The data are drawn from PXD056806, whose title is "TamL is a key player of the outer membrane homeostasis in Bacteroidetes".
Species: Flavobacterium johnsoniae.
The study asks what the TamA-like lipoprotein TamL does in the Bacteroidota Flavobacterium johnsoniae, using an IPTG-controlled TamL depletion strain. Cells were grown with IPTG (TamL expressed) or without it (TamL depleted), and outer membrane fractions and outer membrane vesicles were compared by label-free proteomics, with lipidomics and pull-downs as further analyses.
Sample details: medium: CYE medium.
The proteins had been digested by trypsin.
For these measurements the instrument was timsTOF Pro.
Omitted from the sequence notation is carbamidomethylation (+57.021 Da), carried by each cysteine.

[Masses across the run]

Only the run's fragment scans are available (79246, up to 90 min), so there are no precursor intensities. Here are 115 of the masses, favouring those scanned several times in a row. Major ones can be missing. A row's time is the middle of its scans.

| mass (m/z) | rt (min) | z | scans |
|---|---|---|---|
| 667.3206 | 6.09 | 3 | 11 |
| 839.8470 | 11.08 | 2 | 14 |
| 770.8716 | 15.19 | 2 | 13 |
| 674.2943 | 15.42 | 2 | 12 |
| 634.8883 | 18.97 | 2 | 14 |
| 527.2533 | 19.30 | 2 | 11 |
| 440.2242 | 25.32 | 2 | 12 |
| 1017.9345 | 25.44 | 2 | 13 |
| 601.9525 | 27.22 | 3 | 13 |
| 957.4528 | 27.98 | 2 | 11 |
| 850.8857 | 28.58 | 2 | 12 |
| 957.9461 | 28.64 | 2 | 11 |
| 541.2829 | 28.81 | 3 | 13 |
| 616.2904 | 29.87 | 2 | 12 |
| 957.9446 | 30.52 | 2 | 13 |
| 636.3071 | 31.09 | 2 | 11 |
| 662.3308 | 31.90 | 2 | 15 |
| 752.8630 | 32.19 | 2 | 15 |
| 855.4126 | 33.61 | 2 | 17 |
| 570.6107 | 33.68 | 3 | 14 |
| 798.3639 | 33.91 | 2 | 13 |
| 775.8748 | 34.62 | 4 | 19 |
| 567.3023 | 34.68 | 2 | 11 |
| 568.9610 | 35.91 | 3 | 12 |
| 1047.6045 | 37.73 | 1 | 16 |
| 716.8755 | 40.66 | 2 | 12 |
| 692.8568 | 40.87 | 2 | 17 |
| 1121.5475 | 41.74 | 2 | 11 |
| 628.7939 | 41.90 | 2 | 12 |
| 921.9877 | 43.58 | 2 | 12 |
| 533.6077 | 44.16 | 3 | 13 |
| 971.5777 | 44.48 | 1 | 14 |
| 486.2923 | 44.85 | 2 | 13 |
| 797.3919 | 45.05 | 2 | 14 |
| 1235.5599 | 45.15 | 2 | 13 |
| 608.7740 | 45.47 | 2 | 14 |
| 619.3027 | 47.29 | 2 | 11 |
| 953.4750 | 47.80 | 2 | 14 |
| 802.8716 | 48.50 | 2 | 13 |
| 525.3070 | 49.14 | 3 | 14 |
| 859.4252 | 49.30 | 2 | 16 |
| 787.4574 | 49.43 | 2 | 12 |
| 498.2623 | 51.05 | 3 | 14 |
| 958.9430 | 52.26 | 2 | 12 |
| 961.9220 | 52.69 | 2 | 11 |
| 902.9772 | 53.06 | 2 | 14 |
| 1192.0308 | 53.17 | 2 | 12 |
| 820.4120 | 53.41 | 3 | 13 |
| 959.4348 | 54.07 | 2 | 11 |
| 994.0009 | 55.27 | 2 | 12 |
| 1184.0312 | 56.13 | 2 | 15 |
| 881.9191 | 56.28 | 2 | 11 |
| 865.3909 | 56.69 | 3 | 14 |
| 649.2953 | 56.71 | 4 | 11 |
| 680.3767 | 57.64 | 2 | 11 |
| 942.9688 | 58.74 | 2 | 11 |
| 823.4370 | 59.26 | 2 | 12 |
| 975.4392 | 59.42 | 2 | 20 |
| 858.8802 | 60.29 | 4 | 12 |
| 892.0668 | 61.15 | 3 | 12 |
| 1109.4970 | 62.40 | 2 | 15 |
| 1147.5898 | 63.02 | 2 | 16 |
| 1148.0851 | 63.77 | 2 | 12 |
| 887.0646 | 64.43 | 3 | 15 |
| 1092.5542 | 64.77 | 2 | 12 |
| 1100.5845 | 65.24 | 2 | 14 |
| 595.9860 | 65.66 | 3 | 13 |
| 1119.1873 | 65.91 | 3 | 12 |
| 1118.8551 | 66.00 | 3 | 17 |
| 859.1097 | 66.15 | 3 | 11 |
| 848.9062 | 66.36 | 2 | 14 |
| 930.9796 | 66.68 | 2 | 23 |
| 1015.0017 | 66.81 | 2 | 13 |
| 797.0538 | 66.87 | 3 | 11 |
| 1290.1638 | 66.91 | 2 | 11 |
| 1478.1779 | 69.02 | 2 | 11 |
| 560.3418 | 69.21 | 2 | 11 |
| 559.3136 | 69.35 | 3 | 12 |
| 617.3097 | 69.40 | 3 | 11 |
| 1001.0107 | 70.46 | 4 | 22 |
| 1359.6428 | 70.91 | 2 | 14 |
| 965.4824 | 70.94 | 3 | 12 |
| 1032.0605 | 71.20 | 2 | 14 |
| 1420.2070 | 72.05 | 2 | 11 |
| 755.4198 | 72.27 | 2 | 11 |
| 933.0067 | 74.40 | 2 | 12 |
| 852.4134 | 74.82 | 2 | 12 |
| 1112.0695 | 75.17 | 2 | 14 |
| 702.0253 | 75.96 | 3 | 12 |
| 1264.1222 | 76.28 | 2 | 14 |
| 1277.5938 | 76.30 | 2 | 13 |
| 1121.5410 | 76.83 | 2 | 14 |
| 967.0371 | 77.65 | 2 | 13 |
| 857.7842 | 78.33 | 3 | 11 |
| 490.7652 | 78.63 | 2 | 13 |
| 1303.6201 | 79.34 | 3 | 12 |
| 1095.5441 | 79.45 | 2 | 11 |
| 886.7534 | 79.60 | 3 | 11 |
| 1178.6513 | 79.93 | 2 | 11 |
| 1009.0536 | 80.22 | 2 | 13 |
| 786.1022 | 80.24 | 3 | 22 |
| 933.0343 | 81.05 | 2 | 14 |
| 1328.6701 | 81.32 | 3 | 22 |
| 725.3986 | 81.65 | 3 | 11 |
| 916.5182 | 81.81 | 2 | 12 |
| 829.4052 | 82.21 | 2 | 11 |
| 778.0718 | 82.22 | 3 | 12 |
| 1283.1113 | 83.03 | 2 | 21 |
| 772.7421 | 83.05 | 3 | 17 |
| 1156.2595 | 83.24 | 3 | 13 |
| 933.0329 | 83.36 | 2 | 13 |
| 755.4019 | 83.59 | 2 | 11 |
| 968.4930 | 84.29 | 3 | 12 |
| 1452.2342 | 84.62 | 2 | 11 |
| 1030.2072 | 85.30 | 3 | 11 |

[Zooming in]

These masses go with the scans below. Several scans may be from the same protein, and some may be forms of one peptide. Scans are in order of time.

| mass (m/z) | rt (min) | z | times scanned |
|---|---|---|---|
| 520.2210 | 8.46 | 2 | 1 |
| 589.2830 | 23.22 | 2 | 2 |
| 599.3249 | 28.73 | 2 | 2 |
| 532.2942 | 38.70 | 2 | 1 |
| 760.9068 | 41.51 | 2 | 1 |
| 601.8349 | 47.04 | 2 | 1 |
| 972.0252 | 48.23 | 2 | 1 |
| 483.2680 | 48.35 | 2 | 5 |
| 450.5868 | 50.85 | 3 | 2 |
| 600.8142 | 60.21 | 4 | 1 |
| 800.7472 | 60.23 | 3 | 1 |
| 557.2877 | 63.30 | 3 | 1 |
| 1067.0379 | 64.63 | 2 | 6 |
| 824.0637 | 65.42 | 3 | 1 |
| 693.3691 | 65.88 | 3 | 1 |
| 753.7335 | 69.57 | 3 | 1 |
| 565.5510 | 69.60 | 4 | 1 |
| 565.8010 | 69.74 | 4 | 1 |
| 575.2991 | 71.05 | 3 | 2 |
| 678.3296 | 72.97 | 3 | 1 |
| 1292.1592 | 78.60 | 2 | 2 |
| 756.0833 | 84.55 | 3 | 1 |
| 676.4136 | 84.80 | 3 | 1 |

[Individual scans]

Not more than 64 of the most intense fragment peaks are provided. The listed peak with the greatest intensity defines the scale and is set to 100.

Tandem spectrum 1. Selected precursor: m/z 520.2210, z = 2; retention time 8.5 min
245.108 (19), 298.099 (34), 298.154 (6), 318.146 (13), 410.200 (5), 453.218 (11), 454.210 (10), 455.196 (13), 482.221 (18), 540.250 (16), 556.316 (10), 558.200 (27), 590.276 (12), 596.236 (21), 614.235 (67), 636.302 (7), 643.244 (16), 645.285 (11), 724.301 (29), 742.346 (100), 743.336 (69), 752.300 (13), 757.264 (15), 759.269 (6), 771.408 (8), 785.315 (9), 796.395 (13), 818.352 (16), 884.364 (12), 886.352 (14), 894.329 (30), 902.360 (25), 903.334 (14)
Annotated peaks: y4 at 482.221; y5 +Y at 645.285; y6 +P at 742.346; y7 +C at 902.360; b2 +HC at 298.099; y7-H2O at 884.364; PYG internal at 318.146; PYGYD internal at 596.236
Proposed sequence: HCPYGYDK - 99%

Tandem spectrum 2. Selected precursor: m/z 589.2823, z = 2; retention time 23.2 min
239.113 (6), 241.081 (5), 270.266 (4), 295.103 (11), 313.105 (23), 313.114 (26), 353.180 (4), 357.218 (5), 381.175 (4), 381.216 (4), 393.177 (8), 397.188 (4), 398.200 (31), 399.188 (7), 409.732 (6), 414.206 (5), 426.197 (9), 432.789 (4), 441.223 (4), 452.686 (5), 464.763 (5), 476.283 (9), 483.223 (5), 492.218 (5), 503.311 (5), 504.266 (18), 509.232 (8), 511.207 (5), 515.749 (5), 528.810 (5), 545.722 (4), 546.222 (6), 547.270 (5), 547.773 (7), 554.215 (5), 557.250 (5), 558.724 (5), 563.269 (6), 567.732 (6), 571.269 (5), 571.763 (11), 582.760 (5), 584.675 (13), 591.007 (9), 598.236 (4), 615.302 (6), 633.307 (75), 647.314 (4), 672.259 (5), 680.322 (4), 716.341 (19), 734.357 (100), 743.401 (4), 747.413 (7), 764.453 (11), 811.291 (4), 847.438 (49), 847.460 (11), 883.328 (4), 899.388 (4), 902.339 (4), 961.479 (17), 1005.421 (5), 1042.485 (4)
Annotated peaks: y4 at 504.266; y5 +E at 633.307; y6 +T at 734.357; y7 +L at 847.438; y8 +N at 961.479; y5-H2O at 615.302; y6-H2O at 716.341; y9-H2O²⁺ at 515.749; b3-H2O at 313.114; b4-H2O at 426.197
Proposed sequence: ESNLTEEDLK - 99%

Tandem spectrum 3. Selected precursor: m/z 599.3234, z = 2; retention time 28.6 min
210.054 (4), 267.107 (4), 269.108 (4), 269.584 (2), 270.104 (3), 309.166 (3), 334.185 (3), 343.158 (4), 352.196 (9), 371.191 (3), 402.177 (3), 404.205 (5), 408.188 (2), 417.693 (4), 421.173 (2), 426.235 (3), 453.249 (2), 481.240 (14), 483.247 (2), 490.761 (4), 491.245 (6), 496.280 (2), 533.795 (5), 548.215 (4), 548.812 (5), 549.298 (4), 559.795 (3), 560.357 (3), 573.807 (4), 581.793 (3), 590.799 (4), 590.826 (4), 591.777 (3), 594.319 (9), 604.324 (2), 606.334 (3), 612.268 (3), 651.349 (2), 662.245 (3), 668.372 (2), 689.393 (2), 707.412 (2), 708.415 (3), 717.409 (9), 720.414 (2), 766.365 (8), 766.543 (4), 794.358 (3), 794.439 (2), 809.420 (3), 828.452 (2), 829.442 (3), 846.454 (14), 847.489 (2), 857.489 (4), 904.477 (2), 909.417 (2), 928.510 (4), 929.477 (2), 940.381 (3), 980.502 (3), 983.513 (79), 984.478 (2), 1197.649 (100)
Annotated peaks: y5 at 491.245; y6 +I at 604.324; y7 +L at 717.409; y8 +E at 846.454; y9 +H at 983.513; y10²⁺ +I at 548.812; b3 +TIH at 352.196; b4 +E at 481.240; b5 +L at 594.319; b6 +I at 707.412; b7 +S at 794.439; b9 +AD at 980.502; b9²⁺ at 490.761; y8-H2O at 828.452; y8-NH3 at 829.442; y9-H2O²⁺ at 483.247; b3-H2O at 334.185; b6-H2O at 689.393; precursor at 1197.649; HE internal at 267.107
Proposed sequence: TIHELISADAK - 90%

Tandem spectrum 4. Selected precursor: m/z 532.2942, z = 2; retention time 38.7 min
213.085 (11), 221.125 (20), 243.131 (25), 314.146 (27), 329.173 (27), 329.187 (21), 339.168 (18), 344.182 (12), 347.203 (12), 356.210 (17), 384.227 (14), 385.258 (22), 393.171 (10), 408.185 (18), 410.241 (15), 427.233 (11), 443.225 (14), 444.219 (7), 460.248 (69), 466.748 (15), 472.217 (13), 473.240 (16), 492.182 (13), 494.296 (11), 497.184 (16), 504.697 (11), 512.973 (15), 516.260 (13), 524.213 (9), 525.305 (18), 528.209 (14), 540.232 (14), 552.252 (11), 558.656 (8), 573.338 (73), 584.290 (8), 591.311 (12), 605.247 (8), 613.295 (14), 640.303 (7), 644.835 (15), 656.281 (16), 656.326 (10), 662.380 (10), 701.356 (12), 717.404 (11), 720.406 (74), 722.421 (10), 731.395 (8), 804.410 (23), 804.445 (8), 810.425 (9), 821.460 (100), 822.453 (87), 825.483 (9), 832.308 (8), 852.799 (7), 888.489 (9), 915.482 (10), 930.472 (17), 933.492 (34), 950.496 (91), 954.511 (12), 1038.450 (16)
Annotated peaks: y4 at 460.248; y5 +I at 573.338; y6 +F at 720.406; y7 +T at 821.460; y8 +E at 950.496; b2 +LE at 243.131; b3 +T at 344.182; y3-NH3 at 329.187; y4-NH3 at 443.225; y8-H2O²⁺ at 466.748; b4-H2O at 473.240; b6-NH3 at 701.356; NQA internal at 314.146; INQA internal at 427.233
Proposed sequence: LETFINQAK - 99%

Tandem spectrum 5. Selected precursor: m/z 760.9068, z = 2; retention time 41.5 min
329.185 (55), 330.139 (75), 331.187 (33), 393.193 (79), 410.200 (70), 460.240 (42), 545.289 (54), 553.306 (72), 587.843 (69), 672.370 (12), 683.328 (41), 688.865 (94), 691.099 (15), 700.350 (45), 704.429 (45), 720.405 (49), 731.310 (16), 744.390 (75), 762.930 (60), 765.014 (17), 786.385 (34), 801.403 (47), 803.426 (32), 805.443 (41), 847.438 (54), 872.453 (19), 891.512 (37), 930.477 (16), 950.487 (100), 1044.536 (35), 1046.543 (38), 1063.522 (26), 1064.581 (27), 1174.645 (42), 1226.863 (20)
Against scan 4, this peptide measures about 457.23 Da heavier. Shared peaks include scan 4's y4, y6 and y8. Moved by the same mass: that scan's b2 to 700.350 (b7 here), b3 to 801.403 (b8 here).
Annotated peaks: y4 at 460.240; y6 +FI at 720.405; y8 +ET at 950.487; y12²⁺ at 688.865; b4 at 330.139; b7 +KLE at 700.350; b8 +T at 801.403; y3-NH3 at 329.185; y7-H2O at 803.426; y9-NH3 at 1046.543; y10-NH3 at 1174.645; b6-H2O at 553.306; b7-NH3 at 683.328; b9-H2O at 930.477; b10-NH3 at 1044.536
Proposed sequence: GSGQKLETFINQAK - 90%

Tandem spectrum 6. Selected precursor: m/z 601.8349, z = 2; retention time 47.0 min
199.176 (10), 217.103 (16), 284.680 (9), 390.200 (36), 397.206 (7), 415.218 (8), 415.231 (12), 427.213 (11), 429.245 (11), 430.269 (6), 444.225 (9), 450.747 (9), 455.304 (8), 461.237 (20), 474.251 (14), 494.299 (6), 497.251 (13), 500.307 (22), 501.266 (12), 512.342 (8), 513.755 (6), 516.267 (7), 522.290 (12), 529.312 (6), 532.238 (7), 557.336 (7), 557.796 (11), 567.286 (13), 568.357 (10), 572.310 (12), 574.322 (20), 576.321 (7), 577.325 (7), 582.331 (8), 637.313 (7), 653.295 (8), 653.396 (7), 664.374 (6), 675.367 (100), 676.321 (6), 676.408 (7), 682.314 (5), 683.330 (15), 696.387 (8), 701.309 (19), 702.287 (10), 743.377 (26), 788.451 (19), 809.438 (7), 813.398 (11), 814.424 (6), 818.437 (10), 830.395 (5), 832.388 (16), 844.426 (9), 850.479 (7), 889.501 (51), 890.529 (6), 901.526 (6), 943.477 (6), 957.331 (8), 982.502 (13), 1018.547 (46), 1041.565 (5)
Annotated peaks: y4 at 390.200; y5 +A at 461.237; y6 +I at 574.322; y7 +T at 675.367; y8 +I at 788.451; y9 +T at 889.501; y10 +E at 1018.547; b4 at 415.218; y10-NH3²⁺ at 501.266; b4-H2O at 397.206
Proposed sequence: ALETITIAGEGK - 99%

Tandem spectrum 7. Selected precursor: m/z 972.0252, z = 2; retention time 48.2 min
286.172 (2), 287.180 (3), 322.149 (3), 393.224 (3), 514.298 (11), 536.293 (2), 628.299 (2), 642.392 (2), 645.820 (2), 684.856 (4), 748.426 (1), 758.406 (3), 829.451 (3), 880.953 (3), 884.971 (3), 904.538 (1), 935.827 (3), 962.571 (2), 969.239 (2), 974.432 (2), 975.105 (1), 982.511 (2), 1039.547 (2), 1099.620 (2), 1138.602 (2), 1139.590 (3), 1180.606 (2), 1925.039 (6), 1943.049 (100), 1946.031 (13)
Annotated peaks: y5 at 514.298; y6 +K at 642.392; y8 +VY at 904.538; y14²⁺ at 758.406; y16²⁺ +AA at 829.451; b3 +TIA at 286.172; b10 at 982.511; b11 +G at 1039.547; b12 +V at 1138.602; precursor at 1943.049
Proposed sequence: TIAAAFGNVHGVYKPGNVK - 90%

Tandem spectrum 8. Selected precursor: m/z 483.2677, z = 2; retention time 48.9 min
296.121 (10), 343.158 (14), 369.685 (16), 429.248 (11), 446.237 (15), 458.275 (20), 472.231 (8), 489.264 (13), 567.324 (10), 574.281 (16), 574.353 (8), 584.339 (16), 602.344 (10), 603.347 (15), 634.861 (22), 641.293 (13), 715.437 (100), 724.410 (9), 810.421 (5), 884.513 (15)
Annotated peaks: y4 at 489.264; y5 +I at 602.344; y6 +I at 715.437; y4-NH3 at 472.231; y5-H2O at 584.339; b5-NH3 at 574.281
Proposed sequence: SYIINIDK - 90%

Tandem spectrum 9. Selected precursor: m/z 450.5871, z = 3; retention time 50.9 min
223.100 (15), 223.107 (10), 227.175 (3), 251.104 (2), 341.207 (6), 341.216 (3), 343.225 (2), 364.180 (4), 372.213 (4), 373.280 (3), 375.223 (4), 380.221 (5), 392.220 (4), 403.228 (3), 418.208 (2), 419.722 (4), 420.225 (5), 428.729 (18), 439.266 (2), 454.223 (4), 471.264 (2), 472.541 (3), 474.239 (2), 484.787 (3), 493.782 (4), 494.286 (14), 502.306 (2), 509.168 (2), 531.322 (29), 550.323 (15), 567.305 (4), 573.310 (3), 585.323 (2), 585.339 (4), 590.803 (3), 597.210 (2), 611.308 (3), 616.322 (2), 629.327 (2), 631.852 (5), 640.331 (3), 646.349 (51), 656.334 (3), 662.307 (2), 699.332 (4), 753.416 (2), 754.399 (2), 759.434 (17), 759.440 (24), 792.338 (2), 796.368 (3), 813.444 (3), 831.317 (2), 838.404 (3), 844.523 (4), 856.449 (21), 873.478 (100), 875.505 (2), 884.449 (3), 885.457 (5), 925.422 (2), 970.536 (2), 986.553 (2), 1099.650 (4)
Relative to scan 8, this peptide measures about 384.22 Da heavier. Shifted by that mass: scan 8's y4 to 873.478 (y7 here), y5 to 986.553 (y8 here), y6 to 1099.650 (y9 here).
Annotated peaks: y3 +VER at 403.228; y4 +K at 531.322; y5 +D at 646.349; y6 +I at 759.434; y6²⁺ at 380.221; y7 +N at 873.478; y8 +I at 986.553; y8²⁺ at 493.782; y9 +I at 1099.650; y9²⁺ at 550.323; y10²⁺ +Y at 631.852; b2 +SY at 251.104; b3 +I at 364.180; y5-NH3 at 629.327; y7-NH3 at 856.449; y7-NH3²⁺ at 428.729; b5-H2O at 573.310; a2 at 223.107; II internal at 227.175; IIN internal at 341.216
Proposed sequence: SYIINIDKVER - 99%

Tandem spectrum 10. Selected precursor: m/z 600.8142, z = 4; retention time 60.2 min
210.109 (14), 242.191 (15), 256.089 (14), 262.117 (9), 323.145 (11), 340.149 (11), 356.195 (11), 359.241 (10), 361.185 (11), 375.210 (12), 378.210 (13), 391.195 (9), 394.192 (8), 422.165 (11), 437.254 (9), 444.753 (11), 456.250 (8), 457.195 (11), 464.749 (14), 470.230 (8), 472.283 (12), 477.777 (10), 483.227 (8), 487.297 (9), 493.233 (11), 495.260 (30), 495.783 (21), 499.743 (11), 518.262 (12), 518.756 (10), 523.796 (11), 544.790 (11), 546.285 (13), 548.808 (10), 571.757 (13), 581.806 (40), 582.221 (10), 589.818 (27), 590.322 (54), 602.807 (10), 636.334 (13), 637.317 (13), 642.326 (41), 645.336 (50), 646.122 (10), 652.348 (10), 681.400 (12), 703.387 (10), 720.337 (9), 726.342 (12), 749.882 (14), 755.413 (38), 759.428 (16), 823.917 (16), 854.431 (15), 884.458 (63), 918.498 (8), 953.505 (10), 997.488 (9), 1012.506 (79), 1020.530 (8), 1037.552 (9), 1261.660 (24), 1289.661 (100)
Annotated peaks: y4 at 495.260; y5 +F at 642.326; y6 +I at 755.413; y6²⁺ at 378.210; y7 +E at 884.458; y8 +Q at 1012.506; b3 +AHN at 323.145; b9²⁺ at 444.753; b11²⁺ +TG at 523.796; b13 +DQ at 1289.661; b13²⁺ at 645.336; b18²⁺ at 953.505; b4-NH3²⁺ at 210.109; b13-H2O²⁺ at 636.334; b15-H2O²⁺ at 749.882; FN internal at 262.117; QVQ internal at 356.195; QEIF internal at 518.262
Proposed sequence: AHNIKPGVATGDQVQEIFNYAK - 90%

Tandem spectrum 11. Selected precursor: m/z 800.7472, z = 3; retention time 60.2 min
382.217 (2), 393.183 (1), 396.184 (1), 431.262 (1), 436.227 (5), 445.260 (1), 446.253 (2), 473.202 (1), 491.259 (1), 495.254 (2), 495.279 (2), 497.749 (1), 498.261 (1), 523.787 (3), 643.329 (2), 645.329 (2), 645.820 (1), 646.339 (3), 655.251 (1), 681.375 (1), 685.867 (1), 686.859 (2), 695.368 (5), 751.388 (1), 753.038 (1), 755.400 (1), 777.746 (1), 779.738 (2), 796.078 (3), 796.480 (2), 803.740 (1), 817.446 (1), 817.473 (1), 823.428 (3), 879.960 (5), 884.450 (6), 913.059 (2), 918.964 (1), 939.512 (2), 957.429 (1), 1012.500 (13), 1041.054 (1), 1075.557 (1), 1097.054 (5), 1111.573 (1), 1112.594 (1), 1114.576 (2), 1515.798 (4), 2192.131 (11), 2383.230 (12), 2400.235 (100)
The same neutral mass as scan 10, at another charge and at about the same time. The peaks in common include scan 10's b11²⁺, b13²⁺, y4, y6, y7 and y8.
Annotated peaks: y4 at 495.254; y6 +IF at 755.400; y7 +E at 884.450; y8 +Q at 1012.500; y9 +V at 1111.573; y17²⁺ at 918.964; y20 +NIK at 2192.131; b4 at 436.227; b8 at 817.473; b10²⁺ +AT at 495.279; b11²⁺ +G at 523.787; b13²⁺ +DQ at 645.329; b16²⁺ +VQE at 823.428; b17²⁺ +I at 879.960; y8-H2O²⁺ at 497.749; b14-H2O²⁺ at 685.867; precursor at 2400.235
Proposed sequence: AHNIKPGVATGDQVQEIFNYAK - 99%

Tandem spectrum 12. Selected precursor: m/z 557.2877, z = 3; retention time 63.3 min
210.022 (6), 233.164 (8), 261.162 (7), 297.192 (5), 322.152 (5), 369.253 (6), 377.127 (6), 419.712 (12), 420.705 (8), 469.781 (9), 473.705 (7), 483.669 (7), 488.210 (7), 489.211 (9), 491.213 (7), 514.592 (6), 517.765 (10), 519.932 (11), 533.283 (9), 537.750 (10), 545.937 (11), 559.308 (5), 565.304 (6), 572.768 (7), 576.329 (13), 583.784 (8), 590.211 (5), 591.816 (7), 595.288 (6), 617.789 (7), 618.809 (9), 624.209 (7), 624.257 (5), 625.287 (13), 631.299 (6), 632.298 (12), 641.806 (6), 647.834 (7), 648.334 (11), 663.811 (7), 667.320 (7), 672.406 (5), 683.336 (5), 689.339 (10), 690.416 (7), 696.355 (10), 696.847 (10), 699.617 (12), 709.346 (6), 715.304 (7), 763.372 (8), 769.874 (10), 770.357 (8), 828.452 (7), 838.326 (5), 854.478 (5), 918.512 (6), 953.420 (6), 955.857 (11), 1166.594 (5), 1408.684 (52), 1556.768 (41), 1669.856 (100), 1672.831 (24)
Annotated peaks: nothing assigned
Proposed sequence: no confident match

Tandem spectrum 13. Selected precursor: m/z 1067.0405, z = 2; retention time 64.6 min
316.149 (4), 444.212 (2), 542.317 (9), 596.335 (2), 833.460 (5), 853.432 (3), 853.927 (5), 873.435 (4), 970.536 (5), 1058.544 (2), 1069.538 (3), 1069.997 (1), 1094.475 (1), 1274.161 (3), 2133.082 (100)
Annotated peaks: y7 at 833.460; y8 +H at 970.536; b3 +SDI at 316.149; b5 +IL at 542.317; precursor-NH3²⁺ at 1058.544; precursor at 2133.082
Proposed sequence: SDIILSGADYQHTETLLEK - 60%

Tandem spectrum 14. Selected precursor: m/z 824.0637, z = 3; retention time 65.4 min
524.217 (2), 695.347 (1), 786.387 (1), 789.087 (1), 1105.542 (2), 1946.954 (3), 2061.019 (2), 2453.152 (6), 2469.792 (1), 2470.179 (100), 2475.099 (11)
Annotated peaks: y11 at 1105.542; y13²⁺ +FH at 695.347; y18 at 1946.954; y19 +N at 2061.019; b5 at 524.217; precursor at 2470.179
Proposed sequence: NTGHNPVDFVFHGGSGSTLEEIR - 60%

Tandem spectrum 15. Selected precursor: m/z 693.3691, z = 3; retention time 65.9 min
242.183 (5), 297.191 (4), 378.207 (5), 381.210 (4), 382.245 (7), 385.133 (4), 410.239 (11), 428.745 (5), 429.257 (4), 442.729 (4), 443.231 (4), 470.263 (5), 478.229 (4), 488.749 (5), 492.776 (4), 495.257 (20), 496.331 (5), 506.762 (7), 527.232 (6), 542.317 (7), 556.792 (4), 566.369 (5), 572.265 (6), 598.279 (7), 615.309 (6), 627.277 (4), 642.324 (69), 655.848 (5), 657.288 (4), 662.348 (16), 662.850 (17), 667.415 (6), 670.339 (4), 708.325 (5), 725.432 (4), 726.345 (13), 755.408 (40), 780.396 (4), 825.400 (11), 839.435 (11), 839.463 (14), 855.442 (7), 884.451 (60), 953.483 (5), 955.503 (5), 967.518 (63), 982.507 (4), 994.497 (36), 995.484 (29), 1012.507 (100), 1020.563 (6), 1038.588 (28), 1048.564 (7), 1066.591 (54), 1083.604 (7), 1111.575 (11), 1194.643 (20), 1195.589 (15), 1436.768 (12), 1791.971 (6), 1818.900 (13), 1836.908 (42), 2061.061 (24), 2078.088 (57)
Against scan 11, the neutral mass is about 322.13 Da lighter. Recurring here: that scan's y4, y6, y7, y8 and y9. Shifted by that mass, divided by the ion's charge: scan 11's b16²⁺ to 662.348 (b13²⁺ here).
Annotated peaks: y3 +YAK at 381.210; y4 +N at 495.257; y5 +F at 642.324; y6 +I at 755.408; y6²⁺ at 378.207; y7 +E at 884.451; y7²⁺ at 442.729; y8 +Q at 1012.507; y8²⁺ at 506.762; y9 +V at 1111.575; y17 at 1836.908; b2 +IK at 242.183; b6 at 566.369; b7 +T at 667.415; b9 +GD at 839.463; b10 +Q at 967.518; b11 +V at 1066.591; b12 +Q at 1194.643; b13²⁺ +E at 662.348; b14 +I at 1436.768; y4-NH3 at 478.229; y8-H2O at 994.497; y8-NH3 at 995.484; y17-H2O at 1818.900; b11-H2O at 1048.564; a11 at 1038.588; precursor at 2078.088; KPGV internal at 382.245; VQEI internal at 470.263; y7²⁺ isotope at 443.231; b13²⁺ isotope at 662.850
Proposed sequence: IKPGVATGDQVQEIFNYAK - 99%

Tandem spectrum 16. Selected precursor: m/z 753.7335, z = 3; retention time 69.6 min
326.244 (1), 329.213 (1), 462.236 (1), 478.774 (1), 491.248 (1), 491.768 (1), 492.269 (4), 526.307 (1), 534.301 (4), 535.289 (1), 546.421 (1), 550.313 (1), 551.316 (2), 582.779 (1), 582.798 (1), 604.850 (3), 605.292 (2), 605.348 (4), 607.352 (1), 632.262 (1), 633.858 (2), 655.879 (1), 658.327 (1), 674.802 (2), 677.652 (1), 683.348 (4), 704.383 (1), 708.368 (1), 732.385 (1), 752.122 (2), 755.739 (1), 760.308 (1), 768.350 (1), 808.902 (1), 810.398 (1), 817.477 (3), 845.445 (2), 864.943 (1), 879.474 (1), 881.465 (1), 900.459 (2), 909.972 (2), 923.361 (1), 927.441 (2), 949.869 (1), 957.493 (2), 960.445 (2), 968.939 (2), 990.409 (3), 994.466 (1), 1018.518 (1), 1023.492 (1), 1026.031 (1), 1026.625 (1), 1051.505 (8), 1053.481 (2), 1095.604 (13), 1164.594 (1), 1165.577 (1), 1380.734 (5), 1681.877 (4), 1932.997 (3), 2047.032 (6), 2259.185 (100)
Annotated peaks: y8 at 879.474; y9 +D at 994.466; y10 +G at 1051.505; y11 +I at 1164.594; y11²⁺ at 582.798; y16 at 1681.877; y17²⁺ +H at 909.972; y18 +N at 1932.997; y19 +N at 2047.032; b7 at 732.385; b9²⁺ +LH at 491.768; b10 +L at 1095.604; b11²⁺ +I at 604.850; b13 +GD at 1380.734; b16²⁺ +FSN at 864.943; b17²⁺ +A at 900.459; b6-NH3 at 658.327; a7 at 704.383; precursor at 2259.185; b11²⁺ isotope at 605.348
Proposed sequence: LVNNHPGLHLIGDFSNAIEAK - 99%

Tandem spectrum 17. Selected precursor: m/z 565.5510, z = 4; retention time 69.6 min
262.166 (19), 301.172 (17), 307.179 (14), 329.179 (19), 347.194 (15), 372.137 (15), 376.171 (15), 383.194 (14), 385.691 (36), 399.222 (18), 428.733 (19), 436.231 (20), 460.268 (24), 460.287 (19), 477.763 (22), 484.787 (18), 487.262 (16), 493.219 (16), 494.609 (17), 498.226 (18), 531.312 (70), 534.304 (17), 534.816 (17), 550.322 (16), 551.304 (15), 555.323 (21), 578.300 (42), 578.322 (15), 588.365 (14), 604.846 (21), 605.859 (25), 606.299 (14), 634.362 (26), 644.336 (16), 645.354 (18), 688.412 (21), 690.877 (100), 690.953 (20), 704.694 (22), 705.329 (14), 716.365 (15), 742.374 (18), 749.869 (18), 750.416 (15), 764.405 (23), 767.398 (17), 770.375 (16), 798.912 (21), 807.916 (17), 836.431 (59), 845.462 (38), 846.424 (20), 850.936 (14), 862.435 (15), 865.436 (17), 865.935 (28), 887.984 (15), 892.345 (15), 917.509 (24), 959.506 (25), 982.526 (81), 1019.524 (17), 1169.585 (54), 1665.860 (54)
Annotated peaks: y3 +EAK at 347.194; y4 +I at 460.268; y5 +A at 531.312; y6 +N at 645.354; b5 at 578.300; b8 +PGL at 845.462; b9 +H at 982.526; b11²⁺ +LI at 604.846; b13²⁺ +GD at 690.877; b14²⁺ +F at 764.405; b15²⁺ +S at 807.916; y3-H2O at 329.179; y8-NH3 at 862.435; b15-H2O²⁺ at 798.912; LIGD internal at 399.222
Proposed sequence: LVNNHPGLHLIGDFSNAIEAK - 99%

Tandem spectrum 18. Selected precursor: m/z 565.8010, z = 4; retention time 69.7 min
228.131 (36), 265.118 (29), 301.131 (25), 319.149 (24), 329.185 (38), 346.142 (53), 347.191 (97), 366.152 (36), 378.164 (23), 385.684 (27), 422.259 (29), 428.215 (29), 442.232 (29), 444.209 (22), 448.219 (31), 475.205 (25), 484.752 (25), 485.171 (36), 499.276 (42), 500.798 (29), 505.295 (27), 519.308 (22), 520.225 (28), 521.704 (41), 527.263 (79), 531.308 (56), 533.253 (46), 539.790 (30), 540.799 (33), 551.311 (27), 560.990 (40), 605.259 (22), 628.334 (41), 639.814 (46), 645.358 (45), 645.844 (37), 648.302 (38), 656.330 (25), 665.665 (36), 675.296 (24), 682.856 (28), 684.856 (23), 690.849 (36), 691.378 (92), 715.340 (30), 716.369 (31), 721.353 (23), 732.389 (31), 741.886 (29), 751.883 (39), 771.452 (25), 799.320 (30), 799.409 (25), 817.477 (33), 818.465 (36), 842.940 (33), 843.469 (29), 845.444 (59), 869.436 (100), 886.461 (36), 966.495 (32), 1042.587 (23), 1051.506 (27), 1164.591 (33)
Annotated peaks: y3 +EAK at 347.191; y6 +NAI at 645.358; y7 +S at 732.389; y10 +GDF at 1051.506; y11 +I at 1164.591; y20³⁺ at 716.369; b4 at 442.232; y3-H2O at 329.185; y6-NH3 at 628.334; b10-H2O²⁺ at 539.790; b13-NH3²⁺ at 682.856; b15-H2O²⁺ at 799.409; NAIE internal at 428.215
Proposed sequence: LVNN(+0.98)HPGLHLIGDFSNAIEAK - 40%; else LVN(+0.98)NHPGLHLIGDFSNAIEAK - 35%; else LVNNHPGLHLIGDFSNAIEAK isolated at M+1 - 10%

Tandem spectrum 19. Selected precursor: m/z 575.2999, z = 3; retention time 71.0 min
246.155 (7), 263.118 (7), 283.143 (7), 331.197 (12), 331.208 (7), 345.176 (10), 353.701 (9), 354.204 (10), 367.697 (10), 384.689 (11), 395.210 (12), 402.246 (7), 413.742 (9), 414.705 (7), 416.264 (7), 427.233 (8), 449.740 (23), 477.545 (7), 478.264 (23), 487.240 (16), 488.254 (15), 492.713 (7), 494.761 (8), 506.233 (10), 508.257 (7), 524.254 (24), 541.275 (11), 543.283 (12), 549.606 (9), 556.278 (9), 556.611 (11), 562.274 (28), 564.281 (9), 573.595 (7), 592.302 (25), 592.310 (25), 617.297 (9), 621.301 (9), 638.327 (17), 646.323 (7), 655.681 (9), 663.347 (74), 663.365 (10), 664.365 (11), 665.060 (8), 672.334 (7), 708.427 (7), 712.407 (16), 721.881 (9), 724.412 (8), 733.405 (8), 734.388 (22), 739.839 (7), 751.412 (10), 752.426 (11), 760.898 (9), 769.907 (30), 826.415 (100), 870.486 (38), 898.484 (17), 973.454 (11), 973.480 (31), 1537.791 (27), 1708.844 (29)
Annotated peaks: y3 +PSK at 331.197; y4 +F at 478.264; y5 +N at 592.310; y6 +A at 663.347; y7 +Y at 826.415; y8 +F at 973.480; y8²⁺ at 487.240; y13 at 1537.791; b4 at 541.275; b5 +P at 638.327; b6 +L at 751.412; b7 +F at 898.484; b7²⁺ at 449.740; y6-NH3 at 646.323; y13-NH3²⁺ at 760.898; b3-NH3 at 395.210; b4-NH3 at 524.254; b5-NH3 at 621.301; b6-H2O at 733.405; b6-NH3 at 734.388; b6-NH3²⁺ at 367.697; a7 at 870.486
Proposed sequence: WPKEPLFYANFPSK - 99%

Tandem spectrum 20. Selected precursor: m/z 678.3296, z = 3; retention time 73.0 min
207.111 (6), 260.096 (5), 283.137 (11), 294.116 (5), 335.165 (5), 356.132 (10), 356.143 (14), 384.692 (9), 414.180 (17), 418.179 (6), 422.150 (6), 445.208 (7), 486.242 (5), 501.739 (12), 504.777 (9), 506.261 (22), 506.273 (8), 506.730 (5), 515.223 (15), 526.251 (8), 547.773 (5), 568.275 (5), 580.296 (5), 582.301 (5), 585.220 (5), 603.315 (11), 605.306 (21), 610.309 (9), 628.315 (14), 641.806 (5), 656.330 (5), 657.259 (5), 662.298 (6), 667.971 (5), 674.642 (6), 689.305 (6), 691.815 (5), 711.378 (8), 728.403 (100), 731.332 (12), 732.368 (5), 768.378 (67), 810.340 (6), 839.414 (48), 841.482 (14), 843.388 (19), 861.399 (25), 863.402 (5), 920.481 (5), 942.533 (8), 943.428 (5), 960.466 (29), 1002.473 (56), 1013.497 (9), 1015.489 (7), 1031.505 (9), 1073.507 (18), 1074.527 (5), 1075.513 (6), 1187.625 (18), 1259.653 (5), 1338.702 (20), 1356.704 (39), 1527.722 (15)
Annotated peaks: y6 at 768.378; y6²⁺ at 384.692; y7 +A at 839.414; y8 +Y at 1002.473; y8²⁺ at 501.739; y9 +A at 1073.507; y13 at 1527.722; b4 at 506.261; b5 +P at 603.315; b7 +EE at 861.399; b8 +V at 960.466; b9 +A at 1031.505; b7-H2O at 843.388; b9-H2O at 1013.497; PEE internal at 356.143; PEEVA internal at 526.251
Proposed sequence: LYTQPEEVAYAYEELSK - 99%

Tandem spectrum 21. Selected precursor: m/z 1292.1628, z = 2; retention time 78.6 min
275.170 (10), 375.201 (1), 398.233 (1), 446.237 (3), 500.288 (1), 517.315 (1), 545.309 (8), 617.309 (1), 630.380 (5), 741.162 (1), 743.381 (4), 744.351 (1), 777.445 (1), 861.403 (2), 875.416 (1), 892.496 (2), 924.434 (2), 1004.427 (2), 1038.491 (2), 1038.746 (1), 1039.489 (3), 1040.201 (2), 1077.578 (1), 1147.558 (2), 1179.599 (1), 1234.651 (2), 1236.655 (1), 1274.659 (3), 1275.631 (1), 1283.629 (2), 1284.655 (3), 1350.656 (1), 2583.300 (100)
Annotated peaks: y2 +QK at 275.170; y5 +LEL at 630.380; y6 +F at 777.445; y11 at 1234.651; b3 +NLF at 375.201; b4 +A at 446.237; b5 +V at 545.309; b8 +SEN at 875.416; b9 +Y at 1038.491; b7-H2O at 743.381; b7-NH3 at 744.351; a5 at 517.315; precursor-NH3²⁺ at 1283.629; precursor at 2583.300
Proposed sequence: NLFAVSENYPTLASNANFLELQK - 90%

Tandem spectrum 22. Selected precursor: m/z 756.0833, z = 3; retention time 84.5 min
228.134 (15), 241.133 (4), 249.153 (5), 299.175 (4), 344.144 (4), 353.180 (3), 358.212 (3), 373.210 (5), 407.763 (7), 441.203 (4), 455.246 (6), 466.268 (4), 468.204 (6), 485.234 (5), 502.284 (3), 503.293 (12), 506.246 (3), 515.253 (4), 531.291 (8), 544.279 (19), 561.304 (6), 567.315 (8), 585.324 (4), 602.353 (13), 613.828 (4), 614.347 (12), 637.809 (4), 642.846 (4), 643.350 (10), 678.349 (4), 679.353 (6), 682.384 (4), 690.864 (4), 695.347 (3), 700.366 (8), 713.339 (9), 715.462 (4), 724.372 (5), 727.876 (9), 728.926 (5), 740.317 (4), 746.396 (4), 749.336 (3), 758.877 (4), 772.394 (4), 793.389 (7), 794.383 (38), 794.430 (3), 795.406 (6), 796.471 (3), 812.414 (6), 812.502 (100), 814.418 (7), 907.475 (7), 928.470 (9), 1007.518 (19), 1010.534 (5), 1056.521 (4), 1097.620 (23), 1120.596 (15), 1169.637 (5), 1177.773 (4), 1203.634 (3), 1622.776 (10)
Annotated peaks: y4 at 503.293; y5 +V at 602.353; y7 +PI at 812.502; y10 +GEV at 1097.620; b2 +NL at 228.134; b3 +A at 299.175; b5 +AD at 485.234; b7 +LD at 713.339; b8 +V at 812.414; b10 +PF at 1056.521; b11 +L at 1169.637; y3-NH3 at 358.212; b4-NH3 at 353.180; b5-NH3 at 468.204; b7-H2O at 695.347; DLD internal at 344.144; PFLGE internal at 544.279
Proposed sequence: NLAADLDVPFLGEVPIVQSIR - 99%
Probably mixed in: LSSTLTLDFGIDAR, charge 2, m/z 754.90; its peaks: b5 at 502.284; y5 at 531.291; y9 at 1007.518; y10 at 1120.596

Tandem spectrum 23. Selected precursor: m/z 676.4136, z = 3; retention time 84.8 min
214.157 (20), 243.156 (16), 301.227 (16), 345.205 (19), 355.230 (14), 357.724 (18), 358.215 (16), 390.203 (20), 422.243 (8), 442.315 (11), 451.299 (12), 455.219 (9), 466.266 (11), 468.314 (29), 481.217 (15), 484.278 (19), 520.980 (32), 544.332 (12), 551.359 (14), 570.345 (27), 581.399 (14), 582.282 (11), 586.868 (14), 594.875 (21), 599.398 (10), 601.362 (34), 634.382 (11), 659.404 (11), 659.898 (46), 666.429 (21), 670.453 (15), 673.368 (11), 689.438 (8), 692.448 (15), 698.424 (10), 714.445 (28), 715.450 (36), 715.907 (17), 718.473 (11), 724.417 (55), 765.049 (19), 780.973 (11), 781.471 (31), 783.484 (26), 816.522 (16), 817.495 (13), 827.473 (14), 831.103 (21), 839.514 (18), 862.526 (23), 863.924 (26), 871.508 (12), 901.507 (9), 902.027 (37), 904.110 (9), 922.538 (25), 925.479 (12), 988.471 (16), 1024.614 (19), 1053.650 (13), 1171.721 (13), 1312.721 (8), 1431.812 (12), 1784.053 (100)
Annotated peaks: y3 +PTK at 345.205; y5 +AK at 544.332; y6 +G at 601.362; y7 +L at 714.445; y7²⁺ at 357.724; y12²⁺ at 659.404; b3 +LIQ at 355.230; b4 +I at 468.314; b5 +L at 581.399; y16-NH3 at 1784.053
Proposed sequence: LIQILEFPVLFLGAKPTK - 90%

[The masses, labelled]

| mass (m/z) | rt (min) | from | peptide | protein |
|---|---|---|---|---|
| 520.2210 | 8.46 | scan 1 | HCPYGYDK | Uncharacterized protein (A5FIN5) |
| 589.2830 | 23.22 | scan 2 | ESNLTEEDLK | DUF1761 domain-containing protein (A0A1M5FNX7) |
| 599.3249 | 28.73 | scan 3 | TIHELISADAK | Iron-sulfur cluster carrier protein (A0A1M5GYD4) |
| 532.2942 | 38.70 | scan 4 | LETFINQAK | Phytoene dehydrogenase-related protein (A5FNX2) |
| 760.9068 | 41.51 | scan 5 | GSGQKLETFINQAK | Phytoene dehydrogenase-related protein (A5FNX2) |
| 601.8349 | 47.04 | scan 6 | ALETITIAGEGK | Iron-sulfur cluster carrier protein (A0A1M5GYD4) |
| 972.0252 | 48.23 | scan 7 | TIAAAFGNVHGVYKPGNVK | Fructose-bisphosphate aldolase (A0A1M6QUP5) |
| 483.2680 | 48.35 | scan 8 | SYIINIDK | Two component transcriptional regulator, LytTR family (A5FE78) |
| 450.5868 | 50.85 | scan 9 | SYIINIDKVER | Two component transcriptional regulator, LytTR family (A5FE78) |
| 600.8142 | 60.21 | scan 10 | AHNIKPGVATGDQVQEIFNYAK | Fructose-bisphosphate aldolase (A0A1M6QUP5) |
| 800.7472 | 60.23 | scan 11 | AHNIKPGVATGDQVQEIFNYAK | Fructose-bisphosphate aldolase (A0A1M6QUP5) |
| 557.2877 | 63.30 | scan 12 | no label | - |
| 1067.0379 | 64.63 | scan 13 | SDIILSGADYQHTETLLEK (uncertain) | Phytoene dehydrogenase-related protein (A5FNX2), if the peptide is right |
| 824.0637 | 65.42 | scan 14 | NTGHNPVDFVFHGGSGSTLEEIR (uncertain) | Fructose-bisphosphate aldolase (A0A1M6QUP5), if the peptide is right |
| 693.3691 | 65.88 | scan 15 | IKPGVATGDQVQEIFNYAK | Fructose-bisphosphate aldolase (A0A1M6QUP5) |
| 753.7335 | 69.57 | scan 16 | LVNNHPGLHLIGDFSNAIEAK | Two component transcriptional regulator, LytTR family (A5FE78) |
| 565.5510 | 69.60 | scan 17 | LVNNHPGLHLIGDFSNAIEAK | Two component transcriptional regulator, LytTR family (A5FE78) |
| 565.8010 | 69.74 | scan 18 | LVNN(+0.98)HPGLHLIGDFSNAIEAK (modification uncertain) | Two component transcriptional regulator, LytTR family (A5FE78) |
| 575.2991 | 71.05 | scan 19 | WPKEPLFYANFPSK | Phytoene dehydrogenase-related protein (A5FNX2) |
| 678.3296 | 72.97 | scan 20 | LYTQPEEVAYAYEELSK | Fructose-bisphosphate aldolase (A0A1M6QUP5) |
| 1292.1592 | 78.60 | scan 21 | NLFAVSENYPTLASNANFLELQK | LemA protein (A0A1M5H6I2) |
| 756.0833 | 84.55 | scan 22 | NLAADLDVPFLGEVPIVQSIR | Iron-sulfur cluster carrier protein (A0A1M5GYD4) |
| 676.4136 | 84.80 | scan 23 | LIQILEFPVLFLGAKPTK | Phytoene dehydrogenase-related protein (A5FNX2) |

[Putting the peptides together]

- Scans 3, 6 and 22: 3 peptides of Iron-sulfur cluster carrier protein (SAMN05444388_101619, A0A1M5GYD4). These scans cover residues 11-22, 64-74 and 297-317 of its 376 residues.
- Scans 4, 5, 19 and 23: 4 peptides of Phytoene dehydrogenase-related protein (Fjoh_0057, A5FNX2). These scans cover residues 117-130, 180-197 and 342-355 of its 488 residues. Scan 13 may belong here too.
- Scans 7, 10, 11, 15 and 20: 4 peptides of Fructose-bisphosphate aldolase (SAMN05444388_101478, A0A1M6QUP5). These scans cover residues 2-23, 192-208 and 214-232 of its 355 residues. Scan 14 may belong here too.
- Scans 8, 9, 16, 17 and 18: 3 peptides of Two component transcriptional regulator, LytTR family (Fjoh_3483, A5FE78). These scans cover residues 21-41 and 191-201 of its 231 residues.